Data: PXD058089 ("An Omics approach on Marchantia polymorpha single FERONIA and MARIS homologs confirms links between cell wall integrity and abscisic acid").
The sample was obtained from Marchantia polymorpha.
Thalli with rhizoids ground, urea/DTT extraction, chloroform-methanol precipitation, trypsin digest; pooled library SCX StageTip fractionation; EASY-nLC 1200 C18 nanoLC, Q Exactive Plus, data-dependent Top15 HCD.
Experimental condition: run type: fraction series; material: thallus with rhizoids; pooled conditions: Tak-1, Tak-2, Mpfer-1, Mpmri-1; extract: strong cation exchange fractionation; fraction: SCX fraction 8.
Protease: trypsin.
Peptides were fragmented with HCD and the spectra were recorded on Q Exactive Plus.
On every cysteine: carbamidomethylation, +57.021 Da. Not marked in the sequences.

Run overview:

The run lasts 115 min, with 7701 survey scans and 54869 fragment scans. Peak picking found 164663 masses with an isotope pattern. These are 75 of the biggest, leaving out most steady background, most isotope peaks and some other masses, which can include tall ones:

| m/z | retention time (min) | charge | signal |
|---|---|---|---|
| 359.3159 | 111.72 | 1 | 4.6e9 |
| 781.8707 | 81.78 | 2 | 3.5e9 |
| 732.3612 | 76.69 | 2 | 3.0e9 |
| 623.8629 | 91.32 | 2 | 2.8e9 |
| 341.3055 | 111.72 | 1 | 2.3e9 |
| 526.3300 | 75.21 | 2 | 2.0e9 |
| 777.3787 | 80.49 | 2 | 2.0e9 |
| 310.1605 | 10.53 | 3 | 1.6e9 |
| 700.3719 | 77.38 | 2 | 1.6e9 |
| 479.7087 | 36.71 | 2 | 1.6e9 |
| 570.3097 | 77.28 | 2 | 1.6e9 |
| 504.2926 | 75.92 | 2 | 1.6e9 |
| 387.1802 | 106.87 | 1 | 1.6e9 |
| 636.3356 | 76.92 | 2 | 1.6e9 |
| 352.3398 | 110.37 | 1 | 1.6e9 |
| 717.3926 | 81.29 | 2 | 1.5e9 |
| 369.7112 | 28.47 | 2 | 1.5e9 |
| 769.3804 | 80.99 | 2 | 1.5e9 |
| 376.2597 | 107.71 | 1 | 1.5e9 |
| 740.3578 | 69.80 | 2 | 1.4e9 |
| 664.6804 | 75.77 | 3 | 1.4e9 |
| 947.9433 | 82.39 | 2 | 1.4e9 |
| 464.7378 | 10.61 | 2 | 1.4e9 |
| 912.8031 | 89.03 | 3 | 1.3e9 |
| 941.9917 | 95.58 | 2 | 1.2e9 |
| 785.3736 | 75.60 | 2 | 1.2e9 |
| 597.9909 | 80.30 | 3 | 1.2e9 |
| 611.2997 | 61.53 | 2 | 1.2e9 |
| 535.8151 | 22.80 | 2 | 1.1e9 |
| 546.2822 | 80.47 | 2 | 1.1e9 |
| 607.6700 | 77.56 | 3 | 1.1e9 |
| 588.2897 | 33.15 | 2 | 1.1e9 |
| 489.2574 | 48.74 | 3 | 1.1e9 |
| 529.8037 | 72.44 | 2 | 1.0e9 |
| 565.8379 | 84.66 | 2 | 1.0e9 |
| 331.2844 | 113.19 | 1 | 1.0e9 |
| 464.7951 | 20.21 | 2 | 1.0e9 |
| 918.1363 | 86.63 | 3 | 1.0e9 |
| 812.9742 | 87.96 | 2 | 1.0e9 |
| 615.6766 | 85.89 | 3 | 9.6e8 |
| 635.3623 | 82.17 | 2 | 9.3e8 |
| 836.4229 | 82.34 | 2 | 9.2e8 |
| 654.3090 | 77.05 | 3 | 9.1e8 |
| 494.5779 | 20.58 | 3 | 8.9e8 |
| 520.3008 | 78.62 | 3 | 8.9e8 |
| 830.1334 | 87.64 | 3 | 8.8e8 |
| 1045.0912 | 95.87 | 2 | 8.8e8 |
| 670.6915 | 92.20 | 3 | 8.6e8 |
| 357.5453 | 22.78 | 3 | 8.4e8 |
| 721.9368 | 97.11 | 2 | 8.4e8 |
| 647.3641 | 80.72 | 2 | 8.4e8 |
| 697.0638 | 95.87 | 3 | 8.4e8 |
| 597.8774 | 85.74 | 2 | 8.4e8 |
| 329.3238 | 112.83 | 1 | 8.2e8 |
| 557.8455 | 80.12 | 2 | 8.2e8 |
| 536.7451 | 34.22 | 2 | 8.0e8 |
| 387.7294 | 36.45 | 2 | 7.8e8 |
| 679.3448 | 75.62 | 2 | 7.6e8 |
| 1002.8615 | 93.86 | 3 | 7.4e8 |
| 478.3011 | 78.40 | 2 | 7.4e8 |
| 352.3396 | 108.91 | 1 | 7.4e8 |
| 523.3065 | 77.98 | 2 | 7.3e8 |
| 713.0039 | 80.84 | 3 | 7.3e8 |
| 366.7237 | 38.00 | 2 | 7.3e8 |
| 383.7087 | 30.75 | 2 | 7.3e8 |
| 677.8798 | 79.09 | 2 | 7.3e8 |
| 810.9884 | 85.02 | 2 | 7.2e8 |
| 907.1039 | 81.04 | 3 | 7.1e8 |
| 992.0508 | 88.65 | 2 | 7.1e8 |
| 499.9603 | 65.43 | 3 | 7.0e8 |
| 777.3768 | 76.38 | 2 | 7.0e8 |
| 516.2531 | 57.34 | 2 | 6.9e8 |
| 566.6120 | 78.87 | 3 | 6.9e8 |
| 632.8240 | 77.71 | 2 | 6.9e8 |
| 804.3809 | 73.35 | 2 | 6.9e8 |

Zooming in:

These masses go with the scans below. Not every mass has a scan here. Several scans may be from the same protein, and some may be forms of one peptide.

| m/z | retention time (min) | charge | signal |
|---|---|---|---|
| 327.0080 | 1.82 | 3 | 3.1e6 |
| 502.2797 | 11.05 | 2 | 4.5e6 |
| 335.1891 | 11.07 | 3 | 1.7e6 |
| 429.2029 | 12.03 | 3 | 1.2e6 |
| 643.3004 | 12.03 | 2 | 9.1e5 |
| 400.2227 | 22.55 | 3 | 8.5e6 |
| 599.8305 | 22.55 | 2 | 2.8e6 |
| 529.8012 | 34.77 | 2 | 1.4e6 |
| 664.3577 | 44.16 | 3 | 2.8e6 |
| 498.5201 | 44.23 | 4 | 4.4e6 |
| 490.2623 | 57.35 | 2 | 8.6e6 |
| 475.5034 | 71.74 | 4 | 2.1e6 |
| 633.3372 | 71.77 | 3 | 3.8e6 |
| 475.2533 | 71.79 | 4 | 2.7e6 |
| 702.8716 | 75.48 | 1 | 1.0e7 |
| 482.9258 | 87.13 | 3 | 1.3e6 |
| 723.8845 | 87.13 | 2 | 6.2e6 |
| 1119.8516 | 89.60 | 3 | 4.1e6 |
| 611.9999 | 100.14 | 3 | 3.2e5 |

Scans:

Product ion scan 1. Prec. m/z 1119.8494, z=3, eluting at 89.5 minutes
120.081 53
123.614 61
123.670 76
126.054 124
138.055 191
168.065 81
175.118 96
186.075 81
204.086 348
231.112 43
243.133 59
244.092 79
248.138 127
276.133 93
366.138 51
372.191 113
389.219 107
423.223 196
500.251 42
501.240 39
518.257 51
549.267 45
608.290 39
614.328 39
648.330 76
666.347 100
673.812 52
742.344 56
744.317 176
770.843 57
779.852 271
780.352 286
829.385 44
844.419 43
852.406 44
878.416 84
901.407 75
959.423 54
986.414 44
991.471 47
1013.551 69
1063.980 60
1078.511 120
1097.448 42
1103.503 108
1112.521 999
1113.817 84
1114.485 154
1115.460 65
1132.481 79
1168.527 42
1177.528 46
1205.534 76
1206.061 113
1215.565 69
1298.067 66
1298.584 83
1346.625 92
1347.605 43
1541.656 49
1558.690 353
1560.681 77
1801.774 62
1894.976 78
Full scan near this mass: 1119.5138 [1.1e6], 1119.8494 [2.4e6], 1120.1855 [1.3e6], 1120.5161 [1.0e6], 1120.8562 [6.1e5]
Candidate peptides: {"QFLENEGQGEPPLDGSVPDMHSFTEYYIR via the M+2 peak": 0.99}
Peak annotations:
120.08	immonium F
175.12	y1
243.13	int. LE
244.09	int. EN
248.14	a2
276.13	b2
372.19	y5++
389.22	b3
423.22	int. PPLD
500.25	b4-H2O
501.24	b4-NH3
518.26	b4
608.29	y9++
614.33	y4
673.81	y10++
744.32	b6-NH3
770.84	y12-H2O++
779.85	y12++
780.35	y12++ isotope
829.39	y13++
844.42	y6
901.41	y15++
986.41	b9-NH3
991.47	y7
1063.98	y18++
1078.51	y8
1103.50	y19-H2O++
1112.52	y19++
1114.49	b10-H2O
1115.46	b10-NH3
1132.48	b10
1168.53	y20-NH3++
1205.53	y21++
1215.57	y9
1298.07	b24-H2O++
1298.58	b24-NH3++
1346.63	y10
1541.66	y12-NH3
1558.69	y12

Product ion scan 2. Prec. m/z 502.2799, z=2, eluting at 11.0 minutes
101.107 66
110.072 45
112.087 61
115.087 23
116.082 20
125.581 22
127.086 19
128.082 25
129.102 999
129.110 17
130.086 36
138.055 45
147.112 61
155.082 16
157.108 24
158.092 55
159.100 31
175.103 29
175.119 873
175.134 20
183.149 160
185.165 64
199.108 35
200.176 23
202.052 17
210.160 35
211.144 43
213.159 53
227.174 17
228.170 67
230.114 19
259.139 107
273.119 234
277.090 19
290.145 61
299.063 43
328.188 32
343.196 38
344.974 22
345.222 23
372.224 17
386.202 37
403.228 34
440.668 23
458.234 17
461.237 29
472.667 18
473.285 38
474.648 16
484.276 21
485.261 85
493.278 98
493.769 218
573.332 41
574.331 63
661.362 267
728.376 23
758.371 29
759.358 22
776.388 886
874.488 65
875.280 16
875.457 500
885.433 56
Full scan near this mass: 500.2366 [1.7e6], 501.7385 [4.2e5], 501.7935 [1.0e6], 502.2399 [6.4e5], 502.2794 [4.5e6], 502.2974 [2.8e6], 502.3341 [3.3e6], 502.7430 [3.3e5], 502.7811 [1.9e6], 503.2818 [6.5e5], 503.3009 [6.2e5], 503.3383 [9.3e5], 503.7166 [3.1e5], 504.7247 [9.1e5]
Candidate peptides: {"KVDSTQGLR": 0.99}
Peak annotations:
101.11	a1
112.09	immonium R-NH3
157.11	y1-H2O
158.09	y1-NH3
175.12	y1
200.18	a2
210.16	b2-H2O
211.14	b2-NH3
228.17	b2
230.11	int. TQ
343.20	b3
345.22	y3
473.29	y4
493.28	parent-H2O++
493.77	parent-NH3++
574.33	y5
661.36	y6
758.37	y7-H2O
759.36	y7-NH3
776.39	y7
875.46	y8

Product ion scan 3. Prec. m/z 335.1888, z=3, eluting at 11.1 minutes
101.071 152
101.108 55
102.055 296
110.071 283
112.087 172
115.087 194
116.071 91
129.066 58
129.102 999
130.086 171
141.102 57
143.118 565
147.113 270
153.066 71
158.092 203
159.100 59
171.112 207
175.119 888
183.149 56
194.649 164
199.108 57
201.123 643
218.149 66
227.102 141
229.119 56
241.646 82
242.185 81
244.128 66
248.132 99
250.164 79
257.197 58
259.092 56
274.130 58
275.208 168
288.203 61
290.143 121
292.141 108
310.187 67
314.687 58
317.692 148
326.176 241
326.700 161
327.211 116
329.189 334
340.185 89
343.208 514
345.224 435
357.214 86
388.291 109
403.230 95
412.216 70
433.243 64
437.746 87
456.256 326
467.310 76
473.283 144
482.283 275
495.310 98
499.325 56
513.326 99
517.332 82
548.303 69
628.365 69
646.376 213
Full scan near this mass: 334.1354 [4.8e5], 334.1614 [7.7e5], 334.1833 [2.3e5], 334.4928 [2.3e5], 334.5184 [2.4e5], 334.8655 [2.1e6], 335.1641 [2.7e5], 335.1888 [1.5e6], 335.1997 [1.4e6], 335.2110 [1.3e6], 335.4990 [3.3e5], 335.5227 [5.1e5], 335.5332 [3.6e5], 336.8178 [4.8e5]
The same neutral mass as scan 2, at another charge and at about the same time. The peaks in common include that scan's y1, y3 and y4.
Candidate peptides: {"KVDSTQGLR": 0.99}
Peak annotations:
101.07	immonium Q
101.11	a1
112.09	immonium R-NH3
158.09	y1-NH3
175.12	y1
288.20	y2
326.18	b3-NH3
327.21	y3-H2O
329.19	parent-H2O+++
345.22	y3
412.22	b4-H2O
456.26	y4-NH3
473.28	y4

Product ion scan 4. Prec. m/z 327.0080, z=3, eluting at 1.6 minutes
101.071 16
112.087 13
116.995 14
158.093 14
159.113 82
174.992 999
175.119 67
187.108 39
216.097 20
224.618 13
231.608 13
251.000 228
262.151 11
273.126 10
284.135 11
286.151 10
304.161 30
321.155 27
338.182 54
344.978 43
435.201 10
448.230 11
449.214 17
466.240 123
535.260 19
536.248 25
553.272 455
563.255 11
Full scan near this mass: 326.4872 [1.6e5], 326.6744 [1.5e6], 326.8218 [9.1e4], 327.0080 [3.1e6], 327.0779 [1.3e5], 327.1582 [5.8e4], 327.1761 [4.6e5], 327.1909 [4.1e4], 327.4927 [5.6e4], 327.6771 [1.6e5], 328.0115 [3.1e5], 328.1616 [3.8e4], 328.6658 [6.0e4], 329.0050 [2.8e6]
Candidate peptides: no reliable match

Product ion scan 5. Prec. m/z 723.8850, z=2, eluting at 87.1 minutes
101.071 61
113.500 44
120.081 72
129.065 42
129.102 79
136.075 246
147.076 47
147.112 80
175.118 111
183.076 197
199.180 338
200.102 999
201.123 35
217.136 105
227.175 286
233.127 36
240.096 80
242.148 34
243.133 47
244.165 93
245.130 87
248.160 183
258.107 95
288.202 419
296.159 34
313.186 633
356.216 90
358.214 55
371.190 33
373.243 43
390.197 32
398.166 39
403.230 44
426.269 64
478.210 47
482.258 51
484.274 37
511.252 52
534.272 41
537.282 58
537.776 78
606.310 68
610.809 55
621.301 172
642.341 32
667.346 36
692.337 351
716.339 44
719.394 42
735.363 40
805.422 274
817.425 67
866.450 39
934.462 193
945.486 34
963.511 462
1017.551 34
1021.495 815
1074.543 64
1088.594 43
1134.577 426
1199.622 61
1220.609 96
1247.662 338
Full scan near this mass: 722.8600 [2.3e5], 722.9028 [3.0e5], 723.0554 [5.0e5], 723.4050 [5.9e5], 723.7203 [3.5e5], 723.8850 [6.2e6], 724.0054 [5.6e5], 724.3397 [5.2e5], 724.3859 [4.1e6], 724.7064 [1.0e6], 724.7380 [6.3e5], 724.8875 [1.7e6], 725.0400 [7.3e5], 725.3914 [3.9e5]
Candidate peptides: {"AQLLSEIASMDIR": 0.99}
Peak annotations:
101.07	immonium Q
175.12	y1
183.08	b2-NH3
199.18	int. LL-CO
200.10	b2
201.12	int. LS
227.18	int. LL
242.15	int. QL
243.13	int. EI
288.20	y2
296.16	b3-NH3
313.19	b3
403.23	y3
426.27	b4
511.25	y9++
534.27	y4
621.30	y5
642.34	b6
692.34	y6
805.42	y7
934.46	y8
1021.50	y9
1134.58	y10
1247.66	y11

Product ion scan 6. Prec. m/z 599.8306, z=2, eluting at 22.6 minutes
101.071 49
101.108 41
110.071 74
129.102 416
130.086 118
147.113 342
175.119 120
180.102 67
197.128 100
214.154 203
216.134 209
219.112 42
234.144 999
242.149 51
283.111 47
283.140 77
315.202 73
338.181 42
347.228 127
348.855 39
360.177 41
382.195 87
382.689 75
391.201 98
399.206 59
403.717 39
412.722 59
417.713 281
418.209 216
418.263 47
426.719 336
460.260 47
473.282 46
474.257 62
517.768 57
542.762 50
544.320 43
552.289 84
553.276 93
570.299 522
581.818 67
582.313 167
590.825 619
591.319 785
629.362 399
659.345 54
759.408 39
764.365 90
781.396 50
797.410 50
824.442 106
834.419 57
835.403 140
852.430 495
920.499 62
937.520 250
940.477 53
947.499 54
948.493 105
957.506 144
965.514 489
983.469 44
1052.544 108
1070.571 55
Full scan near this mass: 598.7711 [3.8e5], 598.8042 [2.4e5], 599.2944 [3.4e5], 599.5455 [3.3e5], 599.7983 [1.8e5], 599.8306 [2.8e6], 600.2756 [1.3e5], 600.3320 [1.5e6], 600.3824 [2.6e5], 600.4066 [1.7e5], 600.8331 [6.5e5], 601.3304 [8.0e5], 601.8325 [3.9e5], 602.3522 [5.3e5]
Candidate peptides: {"QIGRDPNAISK": 0.99}
Peak annotations:
101.07	a1
101.11	immonium K
129.10	y1-H2O
130.09	y1-NH3
147.11	y1
214.15	a2
216.13	y2-H2O
234.14	y2
242.15	b2
283.14	int. PNA
347.23	y3
382.20	b7-H2O++
382.69	b7-NH3++
391.20	b7++
417.71	b8-H2O++
418.21	b8-NH3++
418.26	y4
426.72	b8++
474.26	b9-H2O++
517.77	b10-H2O++
552.29	b5-H2O
553.28	b5-NH3
570.30	b5
590.83	parent-H2O++
591.32	parent-NH3++
629.36	y6
764.37	b7-NH3
781.40	b7
824.44	a8
834.42	b8-H2O
835.40	b8-NH3
852.43	b8
937.52	a9
940.48	y9-NH3
947.50	b9-H2O
948.49	b9-NH3
957.51	y9
965.51	b9
1052.54	b10

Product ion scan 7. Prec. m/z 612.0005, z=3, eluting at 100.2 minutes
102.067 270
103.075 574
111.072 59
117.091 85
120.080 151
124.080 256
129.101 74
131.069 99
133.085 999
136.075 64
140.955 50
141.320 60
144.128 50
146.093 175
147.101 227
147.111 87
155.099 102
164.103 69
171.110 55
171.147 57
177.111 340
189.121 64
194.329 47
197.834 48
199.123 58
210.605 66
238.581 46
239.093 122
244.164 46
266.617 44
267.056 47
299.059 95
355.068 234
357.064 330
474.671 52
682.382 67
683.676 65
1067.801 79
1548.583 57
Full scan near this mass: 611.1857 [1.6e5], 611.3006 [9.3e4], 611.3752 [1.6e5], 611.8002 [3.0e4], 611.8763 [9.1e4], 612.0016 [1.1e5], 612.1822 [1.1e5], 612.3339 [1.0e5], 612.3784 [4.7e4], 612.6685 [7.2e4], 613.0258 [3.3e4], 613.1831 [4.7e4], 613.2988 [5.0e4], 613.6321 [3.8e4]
Candidate peptides: no confident match

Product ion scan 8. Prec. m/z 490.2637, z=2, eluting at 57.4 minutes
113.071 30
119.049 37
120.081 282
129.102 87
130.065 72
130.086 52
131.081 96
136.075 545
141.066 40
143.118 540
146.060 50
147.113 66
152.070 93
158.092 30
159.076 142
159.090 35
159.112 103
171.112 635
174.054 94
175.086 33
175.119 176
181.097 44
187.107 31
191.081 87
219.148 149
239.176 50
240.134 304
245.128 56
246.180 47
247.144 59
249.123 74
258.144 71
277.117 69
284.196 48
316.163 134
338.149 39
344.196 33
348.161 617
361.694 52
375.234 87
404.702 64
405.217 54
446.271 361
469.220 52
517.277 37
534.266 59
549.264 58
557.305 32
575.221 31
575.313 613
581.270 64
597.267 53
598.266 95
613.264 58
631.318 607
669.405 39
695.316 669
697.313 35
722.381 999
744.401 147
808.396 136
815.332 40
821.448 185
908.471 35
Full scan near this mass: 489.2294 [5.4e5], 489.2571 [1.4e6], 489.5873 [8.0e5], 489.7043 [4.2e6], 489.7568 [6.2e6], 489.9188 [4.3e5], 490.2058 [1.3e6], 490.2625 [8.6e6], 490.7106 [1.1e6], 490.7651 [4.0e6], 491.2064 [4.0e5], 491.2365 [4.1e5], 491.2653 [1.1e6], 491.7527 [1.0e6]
Candidate peptides: {"ASVFEASLR": 0.99}
Peak annotations:
120.08	immonium F
131.08	a2
141.07	b2-H2O
158.09	y1-NH3
159.08	b2
175.12	y1
240.13	b3-H2O
258.14	b3
361.69	y6++
375.23	y3
405.22	b4
446.27	y4
557.31	y5-H2O
575.31	y5
722.38	y6
821.45	y7
Likely co-fragmented peptide: AVLPEM[Oxidation]FR (2+), giving b2 171.11, b3 284.20, y3 469.22, y4 598.27, y5 695.32, y6 808.40

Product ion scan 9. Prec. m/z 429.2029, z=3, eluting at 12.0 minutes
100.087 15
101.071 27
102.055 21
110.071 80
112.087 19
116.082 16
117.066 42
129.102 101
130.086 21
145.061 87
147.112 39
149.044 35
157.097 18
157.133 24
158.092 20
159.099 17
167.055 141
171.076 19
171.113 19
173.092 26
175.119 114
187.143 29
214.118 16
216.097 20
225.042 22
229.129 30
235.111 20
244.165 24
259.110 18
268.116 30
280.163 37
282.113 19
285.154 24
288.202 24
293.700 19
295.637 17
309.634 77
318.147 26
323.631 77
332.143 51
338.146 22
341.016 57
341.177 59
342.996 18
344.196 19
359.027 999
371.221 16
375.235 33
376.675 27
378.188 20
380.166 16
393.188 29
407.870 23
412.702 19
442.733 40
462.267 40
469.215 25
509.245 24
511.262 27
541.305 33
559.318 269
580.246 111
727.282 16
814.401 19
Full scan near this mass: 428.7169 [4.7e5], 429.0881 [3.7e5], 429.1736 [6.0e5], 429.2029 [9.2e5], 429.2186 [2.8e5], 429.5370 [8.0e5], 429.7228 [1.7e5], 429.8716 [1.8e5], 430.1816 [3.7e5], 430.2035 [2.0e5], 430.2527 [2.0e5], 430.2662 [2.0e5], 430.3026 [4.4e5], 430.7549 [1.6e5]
Candidate peptides: {"AEHGGQM[Oxidation]PSSLR": 0.99}
Peak annotations:
101.07	immonium Q
102.06	immonium E
110.07	immonium H
112.09	immonium R-NH3
158.09	y1-NH3
173.09	a2
175.12	y1
280.16	y5++
282.11	b6-NH3++
288.20	y2
338.15	b3
375.24	y3
380.17	int. HGGQ
407.87	parent-CH4SO+++
462.27	y4
541.31	y5-H2O
559.32	y5
580.25	b6
727.28	b7

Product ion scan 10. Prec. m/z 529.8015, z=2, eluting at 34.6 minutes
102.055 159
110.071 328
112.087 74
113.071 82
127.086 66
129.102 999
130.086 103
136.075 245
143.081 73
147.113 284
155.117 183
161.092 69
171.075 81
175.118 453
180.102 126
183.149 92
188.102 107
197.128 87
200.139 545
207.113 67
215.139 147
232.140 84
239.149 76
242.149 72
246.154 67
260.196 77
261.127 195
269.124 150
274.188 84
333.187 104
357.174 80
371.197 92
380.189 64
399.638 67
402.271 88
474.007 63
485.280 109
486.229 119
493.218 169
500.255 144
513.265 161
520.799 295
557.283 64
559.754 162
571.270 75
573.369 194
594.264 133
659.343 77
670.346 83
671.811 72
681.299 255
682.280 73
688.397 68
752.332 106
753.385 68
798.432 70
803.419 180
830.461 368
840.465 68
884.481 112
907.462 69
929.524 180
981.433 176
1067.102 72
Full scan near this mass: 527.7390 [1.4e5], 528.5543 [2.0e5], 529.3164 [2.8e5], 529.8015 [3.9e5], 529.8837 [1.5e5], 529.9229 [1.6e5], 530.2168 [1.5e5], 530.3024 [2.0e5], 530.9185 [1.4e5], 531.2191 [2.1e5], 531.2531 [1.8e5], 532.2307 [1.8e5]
Candidate peptides: {"VRDDAITLR": 0.80}
Peak annotations:
112.09	immonium R-NH3
175.12	y1
239.15	b2-NH3
371.20	b3
486.23	b4
520.80	parent-H2O++
573.37	y5
670.35	b6
688.40	y6
753.39	b7-H2O
803.42	y7
884.48	b8
Likely co-fragmented peptide: KVEAEVAALK (2+), giving y1 147.11, y2 260.20, y4 402.27, b8 798.43, y8 830.46, y9 929.52

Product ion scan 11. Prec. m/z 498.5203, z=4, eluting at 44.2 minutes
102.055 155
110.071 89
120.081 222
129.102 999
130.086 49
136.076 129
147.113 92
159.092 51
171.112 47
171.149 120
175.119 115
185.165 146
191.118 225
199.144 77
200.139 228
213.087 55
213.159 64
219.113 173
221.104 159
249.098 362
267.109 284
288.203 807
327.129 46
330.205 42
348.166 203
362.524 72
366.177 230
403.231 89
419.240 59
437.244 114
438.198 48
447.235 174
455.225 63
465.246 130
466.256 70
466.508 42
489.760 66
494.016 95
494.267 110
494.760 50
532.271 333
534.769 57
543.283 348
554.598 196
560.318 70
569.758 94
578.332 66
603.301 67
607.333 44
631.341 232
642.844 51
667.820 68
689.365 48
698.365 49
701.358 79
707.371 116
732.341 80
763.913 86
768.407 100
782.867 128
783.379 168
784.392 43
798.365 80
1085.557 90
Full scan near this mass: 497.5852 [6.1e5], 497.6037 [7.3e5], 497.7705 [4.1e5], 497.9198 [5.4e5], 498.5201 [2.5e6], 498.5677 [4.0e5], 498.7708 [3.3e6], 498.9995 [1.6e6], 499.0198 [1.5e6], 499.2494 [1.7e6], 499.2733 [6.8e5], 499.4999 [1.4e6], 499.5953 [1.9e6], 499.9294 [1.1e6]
Candidate peptides: {"EHVVIEAKPDNKVEDLR": 0.99}
Peak annotations:
102.06	a1
110.07	immonium H
171.15	int. VV-CO
175.12	y1
185.17	int. VI-CO
199.14	int. VV
200.14	int. AK
213.09	int. PD
213.16	int. VI
249.10	b2-H2O
267.11	b2
288.20	y2
327.13	int. PDN
348.17	b3-H2O
362.52	y9+++
366.18	b3
403.23	y3
437.24	y7++
447.24	b4-H2O
455.23	int. KPDN
465.25	b4
466.26	y16++++
466.51	y16++++ isotope
494.02	parent-H2O++++
494.27	parent-NH3++++
494.76	y8++
532.27	y4
534.77	y9-NH3++
543.28	y9++
560.32	b5-H2O
578.33	b5
607.33	y10++
631.34	y5
642.84	y11++
689.37	b6-H2O
698.37	y12-H2O++
707.37	b6
763.91	y13++
1085.56	y9

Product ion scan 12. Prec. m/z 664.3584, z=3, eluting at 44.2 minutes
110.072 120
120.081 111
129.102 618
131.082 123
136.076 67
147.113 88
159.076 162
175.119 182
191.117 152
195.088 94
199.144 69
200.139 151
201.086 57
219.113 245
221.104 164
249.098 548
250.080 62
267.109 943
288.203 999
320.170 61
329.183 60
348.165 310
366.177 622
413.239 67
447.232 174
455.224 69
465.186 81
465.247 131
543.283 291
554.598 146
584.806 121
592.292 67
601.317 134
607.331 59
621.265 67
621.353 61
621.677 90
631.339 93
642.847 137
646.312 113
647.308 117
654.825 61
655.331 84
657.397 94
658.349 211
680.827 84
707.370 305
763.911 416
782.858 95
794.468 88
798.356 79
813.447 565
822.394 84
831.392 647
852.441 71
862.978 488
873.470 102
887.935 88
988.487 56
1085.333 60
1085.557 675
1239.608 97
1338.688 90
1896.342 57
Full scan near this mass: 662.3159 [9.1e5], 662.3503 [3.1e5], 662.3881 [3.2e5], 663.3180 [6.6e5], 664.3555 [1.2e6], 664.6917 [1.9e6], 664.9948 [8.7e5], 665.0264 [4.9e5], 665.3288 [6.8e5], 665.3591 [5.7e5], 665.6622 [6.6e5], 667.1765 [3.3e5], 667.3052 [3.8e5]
The same neutral mass as scan 11, in a different charge state and at about the same time. Shared peaks include scan 11's y1, y2, y5, y9, y9++, y10++, y11++ and y13++.
Candidate peptides: {"EHVVIEAKPDNKVEDLR": 0.99}
Peak annotations:
110.07	immonium H
175.12	y1
199.14	int. VV
200.14	int. AK
201.09	int. EA
249.10	b2-H2O
267.11	b2
288.20	y2
329.18	int. EAK
348.17	b3-H2O
366.18	b3
413.24	int. VIEA
447.23	b4-H2O
455.22	int. KPDN
465.25	b4
543.28	y9++
607.33	y10++
631.34	y5
642.85	y11++
658.35	parent-H2O+++
707.37	b6
763.91	y13++
813.45	y14++
852.44	b15++
862.98	y15++
873.47	y7
1085.56	y9

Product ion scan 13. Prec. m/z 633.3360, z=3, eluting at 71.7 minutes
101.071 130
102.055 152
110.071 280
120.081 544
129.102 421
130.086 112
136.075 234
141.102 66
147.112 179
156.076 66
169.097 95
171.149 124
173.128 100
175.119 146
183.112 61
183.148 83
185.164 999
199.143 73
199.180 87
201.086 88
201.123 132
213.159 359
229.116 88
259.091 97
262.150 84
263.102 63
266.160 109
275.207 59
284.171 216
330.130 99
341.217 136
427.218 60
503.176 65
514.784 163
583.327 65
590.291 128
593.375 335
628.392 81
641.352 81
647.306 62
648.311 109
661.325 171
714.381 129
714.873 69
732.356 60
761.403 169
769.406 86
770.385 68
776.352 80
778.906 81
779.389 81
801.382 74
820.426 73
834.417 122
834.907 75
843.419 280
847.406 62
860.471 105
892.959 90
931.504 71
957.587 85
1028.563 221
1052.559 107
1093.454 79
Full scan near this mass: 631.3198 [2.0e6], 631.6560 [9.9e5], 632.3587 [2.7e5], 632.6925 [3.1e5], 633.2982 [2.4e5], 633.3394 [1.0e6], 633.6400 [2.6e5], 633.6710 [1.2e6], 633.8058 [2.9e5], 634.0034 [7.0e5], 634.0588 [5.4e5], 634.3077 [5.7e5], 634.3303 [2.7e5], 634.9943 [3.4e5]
Candidate peptides: {"LVEEFDIDTKDPVIHK": 0.99}
Peak annotations:
102.06	immonium E
110.07	immonium H
120.08	immonium F
129.10	y1-H2O
130.09	y1-NH3
147.11	y1
185.16	a2
201.12	int. VE-CO
213.16	b2
229.12	int. VE
259.09	int. EE
263.10	int. FD
266.16	y2-H2O
284.17	y2
583.33	y10++
593.38	y5
714.38	y12++
770.39	y13-NH3++
778.91	y13++
834.42	y14-H2O++
834.91	y14-NH3++
843.42	y14++
892.96	y15++
1052.56	y9

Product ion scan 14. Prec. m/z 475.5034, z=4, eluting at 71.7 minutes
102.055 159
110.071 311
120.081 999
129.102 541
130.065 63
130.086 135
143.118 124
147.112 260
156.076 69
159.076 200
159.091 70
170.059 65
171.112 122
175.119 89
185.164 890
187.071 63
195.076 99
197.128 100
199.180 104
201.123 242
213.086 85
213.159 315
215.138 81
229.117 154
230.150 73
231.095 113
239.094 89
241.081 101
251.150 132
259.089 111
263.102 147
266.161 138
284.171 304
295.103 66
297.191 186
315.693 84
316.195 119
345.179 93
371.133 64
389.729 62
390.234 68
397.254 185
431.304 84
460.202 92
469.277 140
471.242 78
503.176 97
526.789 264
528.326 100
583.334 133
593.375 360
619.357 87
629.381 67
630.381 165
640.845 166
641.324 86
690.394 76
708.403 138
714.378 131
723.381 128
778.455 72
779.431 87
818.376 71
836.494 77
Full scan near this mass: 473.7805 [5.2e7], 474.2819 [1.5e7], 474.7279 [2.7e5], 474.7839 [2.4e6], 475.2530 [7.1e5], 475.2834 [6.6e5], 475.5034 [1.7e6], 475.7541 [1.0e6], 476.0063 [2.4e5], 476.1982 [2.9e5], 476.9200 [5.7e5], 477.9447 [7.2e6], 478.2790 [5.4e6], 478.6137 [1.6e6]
Candidate peptides: {"LVEEFDIDTKDPVIHK via the M+1 peak": 0.99}
Peak annotations:
102.06	immonium E
110.07	immonium H
120.08	immonium F
129.10	y1-H2O
130.09	y1-NH3
147.11	y1
185.16	a2
197.13	int. PV
201.12	int. VE-CO
213.09	int. DP
213.16	b2
229.12	int. VE
230.15	int. TK
251.15	int. IH
263.10	int. FD
266.16	y2-H2O
284.17	y2
297.19	y5++
345.18	int. DTK
397.25	y3
460.20	int. DTKD
469.28	y8++
471.24	b4
526.79	y9++
583.33	y10++
593.38	y5
640.85	y11++
690.39	y6-H2O
708.40	y6
714.38	y12++
836.49	y7

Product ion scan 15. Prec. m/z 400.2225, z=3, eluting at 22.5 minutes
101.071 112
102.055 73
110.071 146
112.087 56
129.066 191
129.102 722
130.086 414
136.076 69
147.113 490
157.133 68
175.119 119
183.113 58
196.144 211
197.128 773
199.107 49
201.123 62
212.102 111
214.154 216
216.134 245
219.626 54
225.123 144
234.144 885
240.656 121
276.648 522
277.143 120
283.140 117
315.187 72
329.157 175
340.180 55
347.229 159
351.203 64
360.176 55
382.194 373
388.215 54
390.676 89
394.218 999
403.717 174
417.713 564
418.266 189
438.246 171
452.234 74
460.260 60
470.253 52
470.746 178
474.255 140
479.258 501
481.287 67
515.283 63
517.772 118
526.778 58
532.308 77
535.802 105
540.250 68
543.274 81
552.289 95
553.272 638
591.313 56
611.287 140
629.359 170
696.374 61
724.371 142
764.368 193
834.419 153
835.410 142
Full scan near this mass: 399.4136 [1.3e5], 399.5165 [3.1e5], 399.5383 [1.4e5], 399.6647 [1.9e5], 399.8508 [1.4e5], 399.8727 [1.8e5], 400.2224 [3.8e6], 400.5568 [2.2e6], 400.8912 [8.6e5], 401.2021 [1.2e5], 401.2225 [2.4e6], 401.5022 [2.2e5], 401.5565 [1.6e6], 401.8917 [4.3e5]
The same neutral mass as scan 6, at another charge and at about the same time. Recurring here: that scan's y1, y2, y3, y4 and y6.
Candidate peptides: {"QIGRDPNAISK": 0.99}
Peak annotations:
101.07	a1
112.09	immonium R-NH3
129.10	y1-H2O
130.09	y1-NH3
147.11	y1
201.12	y4-NH3++
212.10	int. PN
214.15	a2
216.13	y2-H2O
219.63	b4-NH3++
225.12	b2-NH3
234.14	y2
276.65	b5-H2O++
277.14	b5-NH3++
283.14	int. PNA
315.19	y6++
329.16	int. GRD
347.23	y3
382.19	b7-H2O++
394.22	parent-H2O+++
417.71	b8-H2O++
418.27	y4
438.25	b4-NH3
470.25	y9-H2O++
470.75	y9-NH3++
474.26	b9-H2O++
479.26	y9++
515.28	y5-NH3
517.77	b10-H2O++
526.78	b10++
532.31	y5
535.80	y10++
552.29	b5-H2O
553.27	b5-NH3
629.36	y6
764.37	b7-NH3
834.42	b8-H2O
835.41	b8-NH3

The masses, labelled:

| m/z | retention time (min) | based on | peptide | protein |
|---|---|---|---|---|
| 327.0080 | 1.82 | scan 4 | unassigned | - |
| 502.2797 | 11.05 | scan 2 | KVDSTQGLR | Conserved oligomeric Golgi complex subunit 7 (A0A176W7F1) |
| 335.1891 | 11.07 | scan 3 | KVDSTQGLR | Conserved oligomeric Golgi complex subunit 7 (A0A176W7F1) |
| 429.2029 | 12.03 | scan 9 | AEHGGQM[Oxidation]PSSLR | NEDD8-activating enzyme E1 regulatory subunit (A0AAF6ALN7) |
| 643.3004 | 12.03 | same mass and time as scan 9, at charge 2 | AEHGGQM[Oxidation]PSSLR | NEDD8-activating enzyme E1 regulatory subunit (A0AAF6ALN7) |
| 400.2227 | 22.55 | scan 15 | QIGRDPNAISK | NEDD8-activating enzyme E1 regulatory subunit (A0AAF6ALN7) |
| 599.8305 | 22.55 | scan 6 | QIGRDPNAISK | NEDD8-activating enzyme E1 regulatory subunit (A0AAF6ALN7) |
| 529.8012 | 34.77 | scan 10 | VRDDAITLR (uncertain) | Conserved oligomeric Golgi complex subunit 7 (A0A176W7F1), if the peptide is right |
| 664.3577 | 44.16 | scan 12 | EHVVIEAKPDNKVEDLR | NEDD8-activating enzyme E1 regulatory subunit (A0AAF6ALN7) |
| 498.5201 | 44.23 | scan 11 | EHVVIEAKPDNKVEDLR | NEDD8-activating enzyme E1 regulatory subunit (A0AAF6ALN7) |
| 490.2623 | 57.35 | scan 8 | ASVFEASLR | Conserved oligomeric Golgi complex subunit 7 (A0A176W7F1) |
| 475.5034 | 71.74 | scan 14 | LVEEFDIDTKDPVIHK via the M+1 peak | NEDD8-activating enzyme E1 regulatory subunit (A0AAF6ALN7) |
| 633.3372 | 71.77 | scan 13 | LVEEFDIDTKDPVIHK | NEDD8-activating enzyme E1 regulatory subunit (A0AAF6ALN7) |
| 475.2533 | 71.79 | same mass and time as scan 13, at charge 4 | LVEEFDIDTKDPVIHK | NEDD8-activating enzyme E1 regulatory subunit (A0AAF6ALN7) |
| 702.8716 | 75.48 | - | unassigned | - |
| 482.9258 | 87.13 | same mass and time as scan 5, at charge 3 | AQLLSEIASMDIR | Conserved oligomeric Golgi complex subunit 7 (A0A176W7F1) |
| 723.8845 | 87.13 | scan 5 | AQLLSEIASMDIR | Conserved oligomeric Golgi complex subunit 7 (A0A176W7F1) |
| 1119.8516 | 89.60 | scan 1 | QFLENEGQGEPPLDGSVPDMHSFTEYYIR via the M+2 peak | NEDD8-activating enzyme E1 regulatory subunit (A0AAF6ALN7) |
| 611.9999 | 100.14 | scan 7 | unassigned | - |

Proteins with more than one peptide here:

- Scans 1, 6, 9, 11, 12, 13, 14 and 15: 5 peptides of NEDD8-activating enzyme E1 regulatory subunit (Mp_1g05130, A0AAF6ALN7). These scans cover residues 198-214, 225-240, 257-268, 333-361 and 387-397 of its 554 residues.
- Scans 2, 3, 5 and 8: 3 peptides of Conserved oligomeric Golgi complex subunit 7 (AXG93_1335s1450, A0A176W7F1). These scans cover residues 199-207, 406-418 and 557-565 of its 840 residues. Scan 10 may belong here too.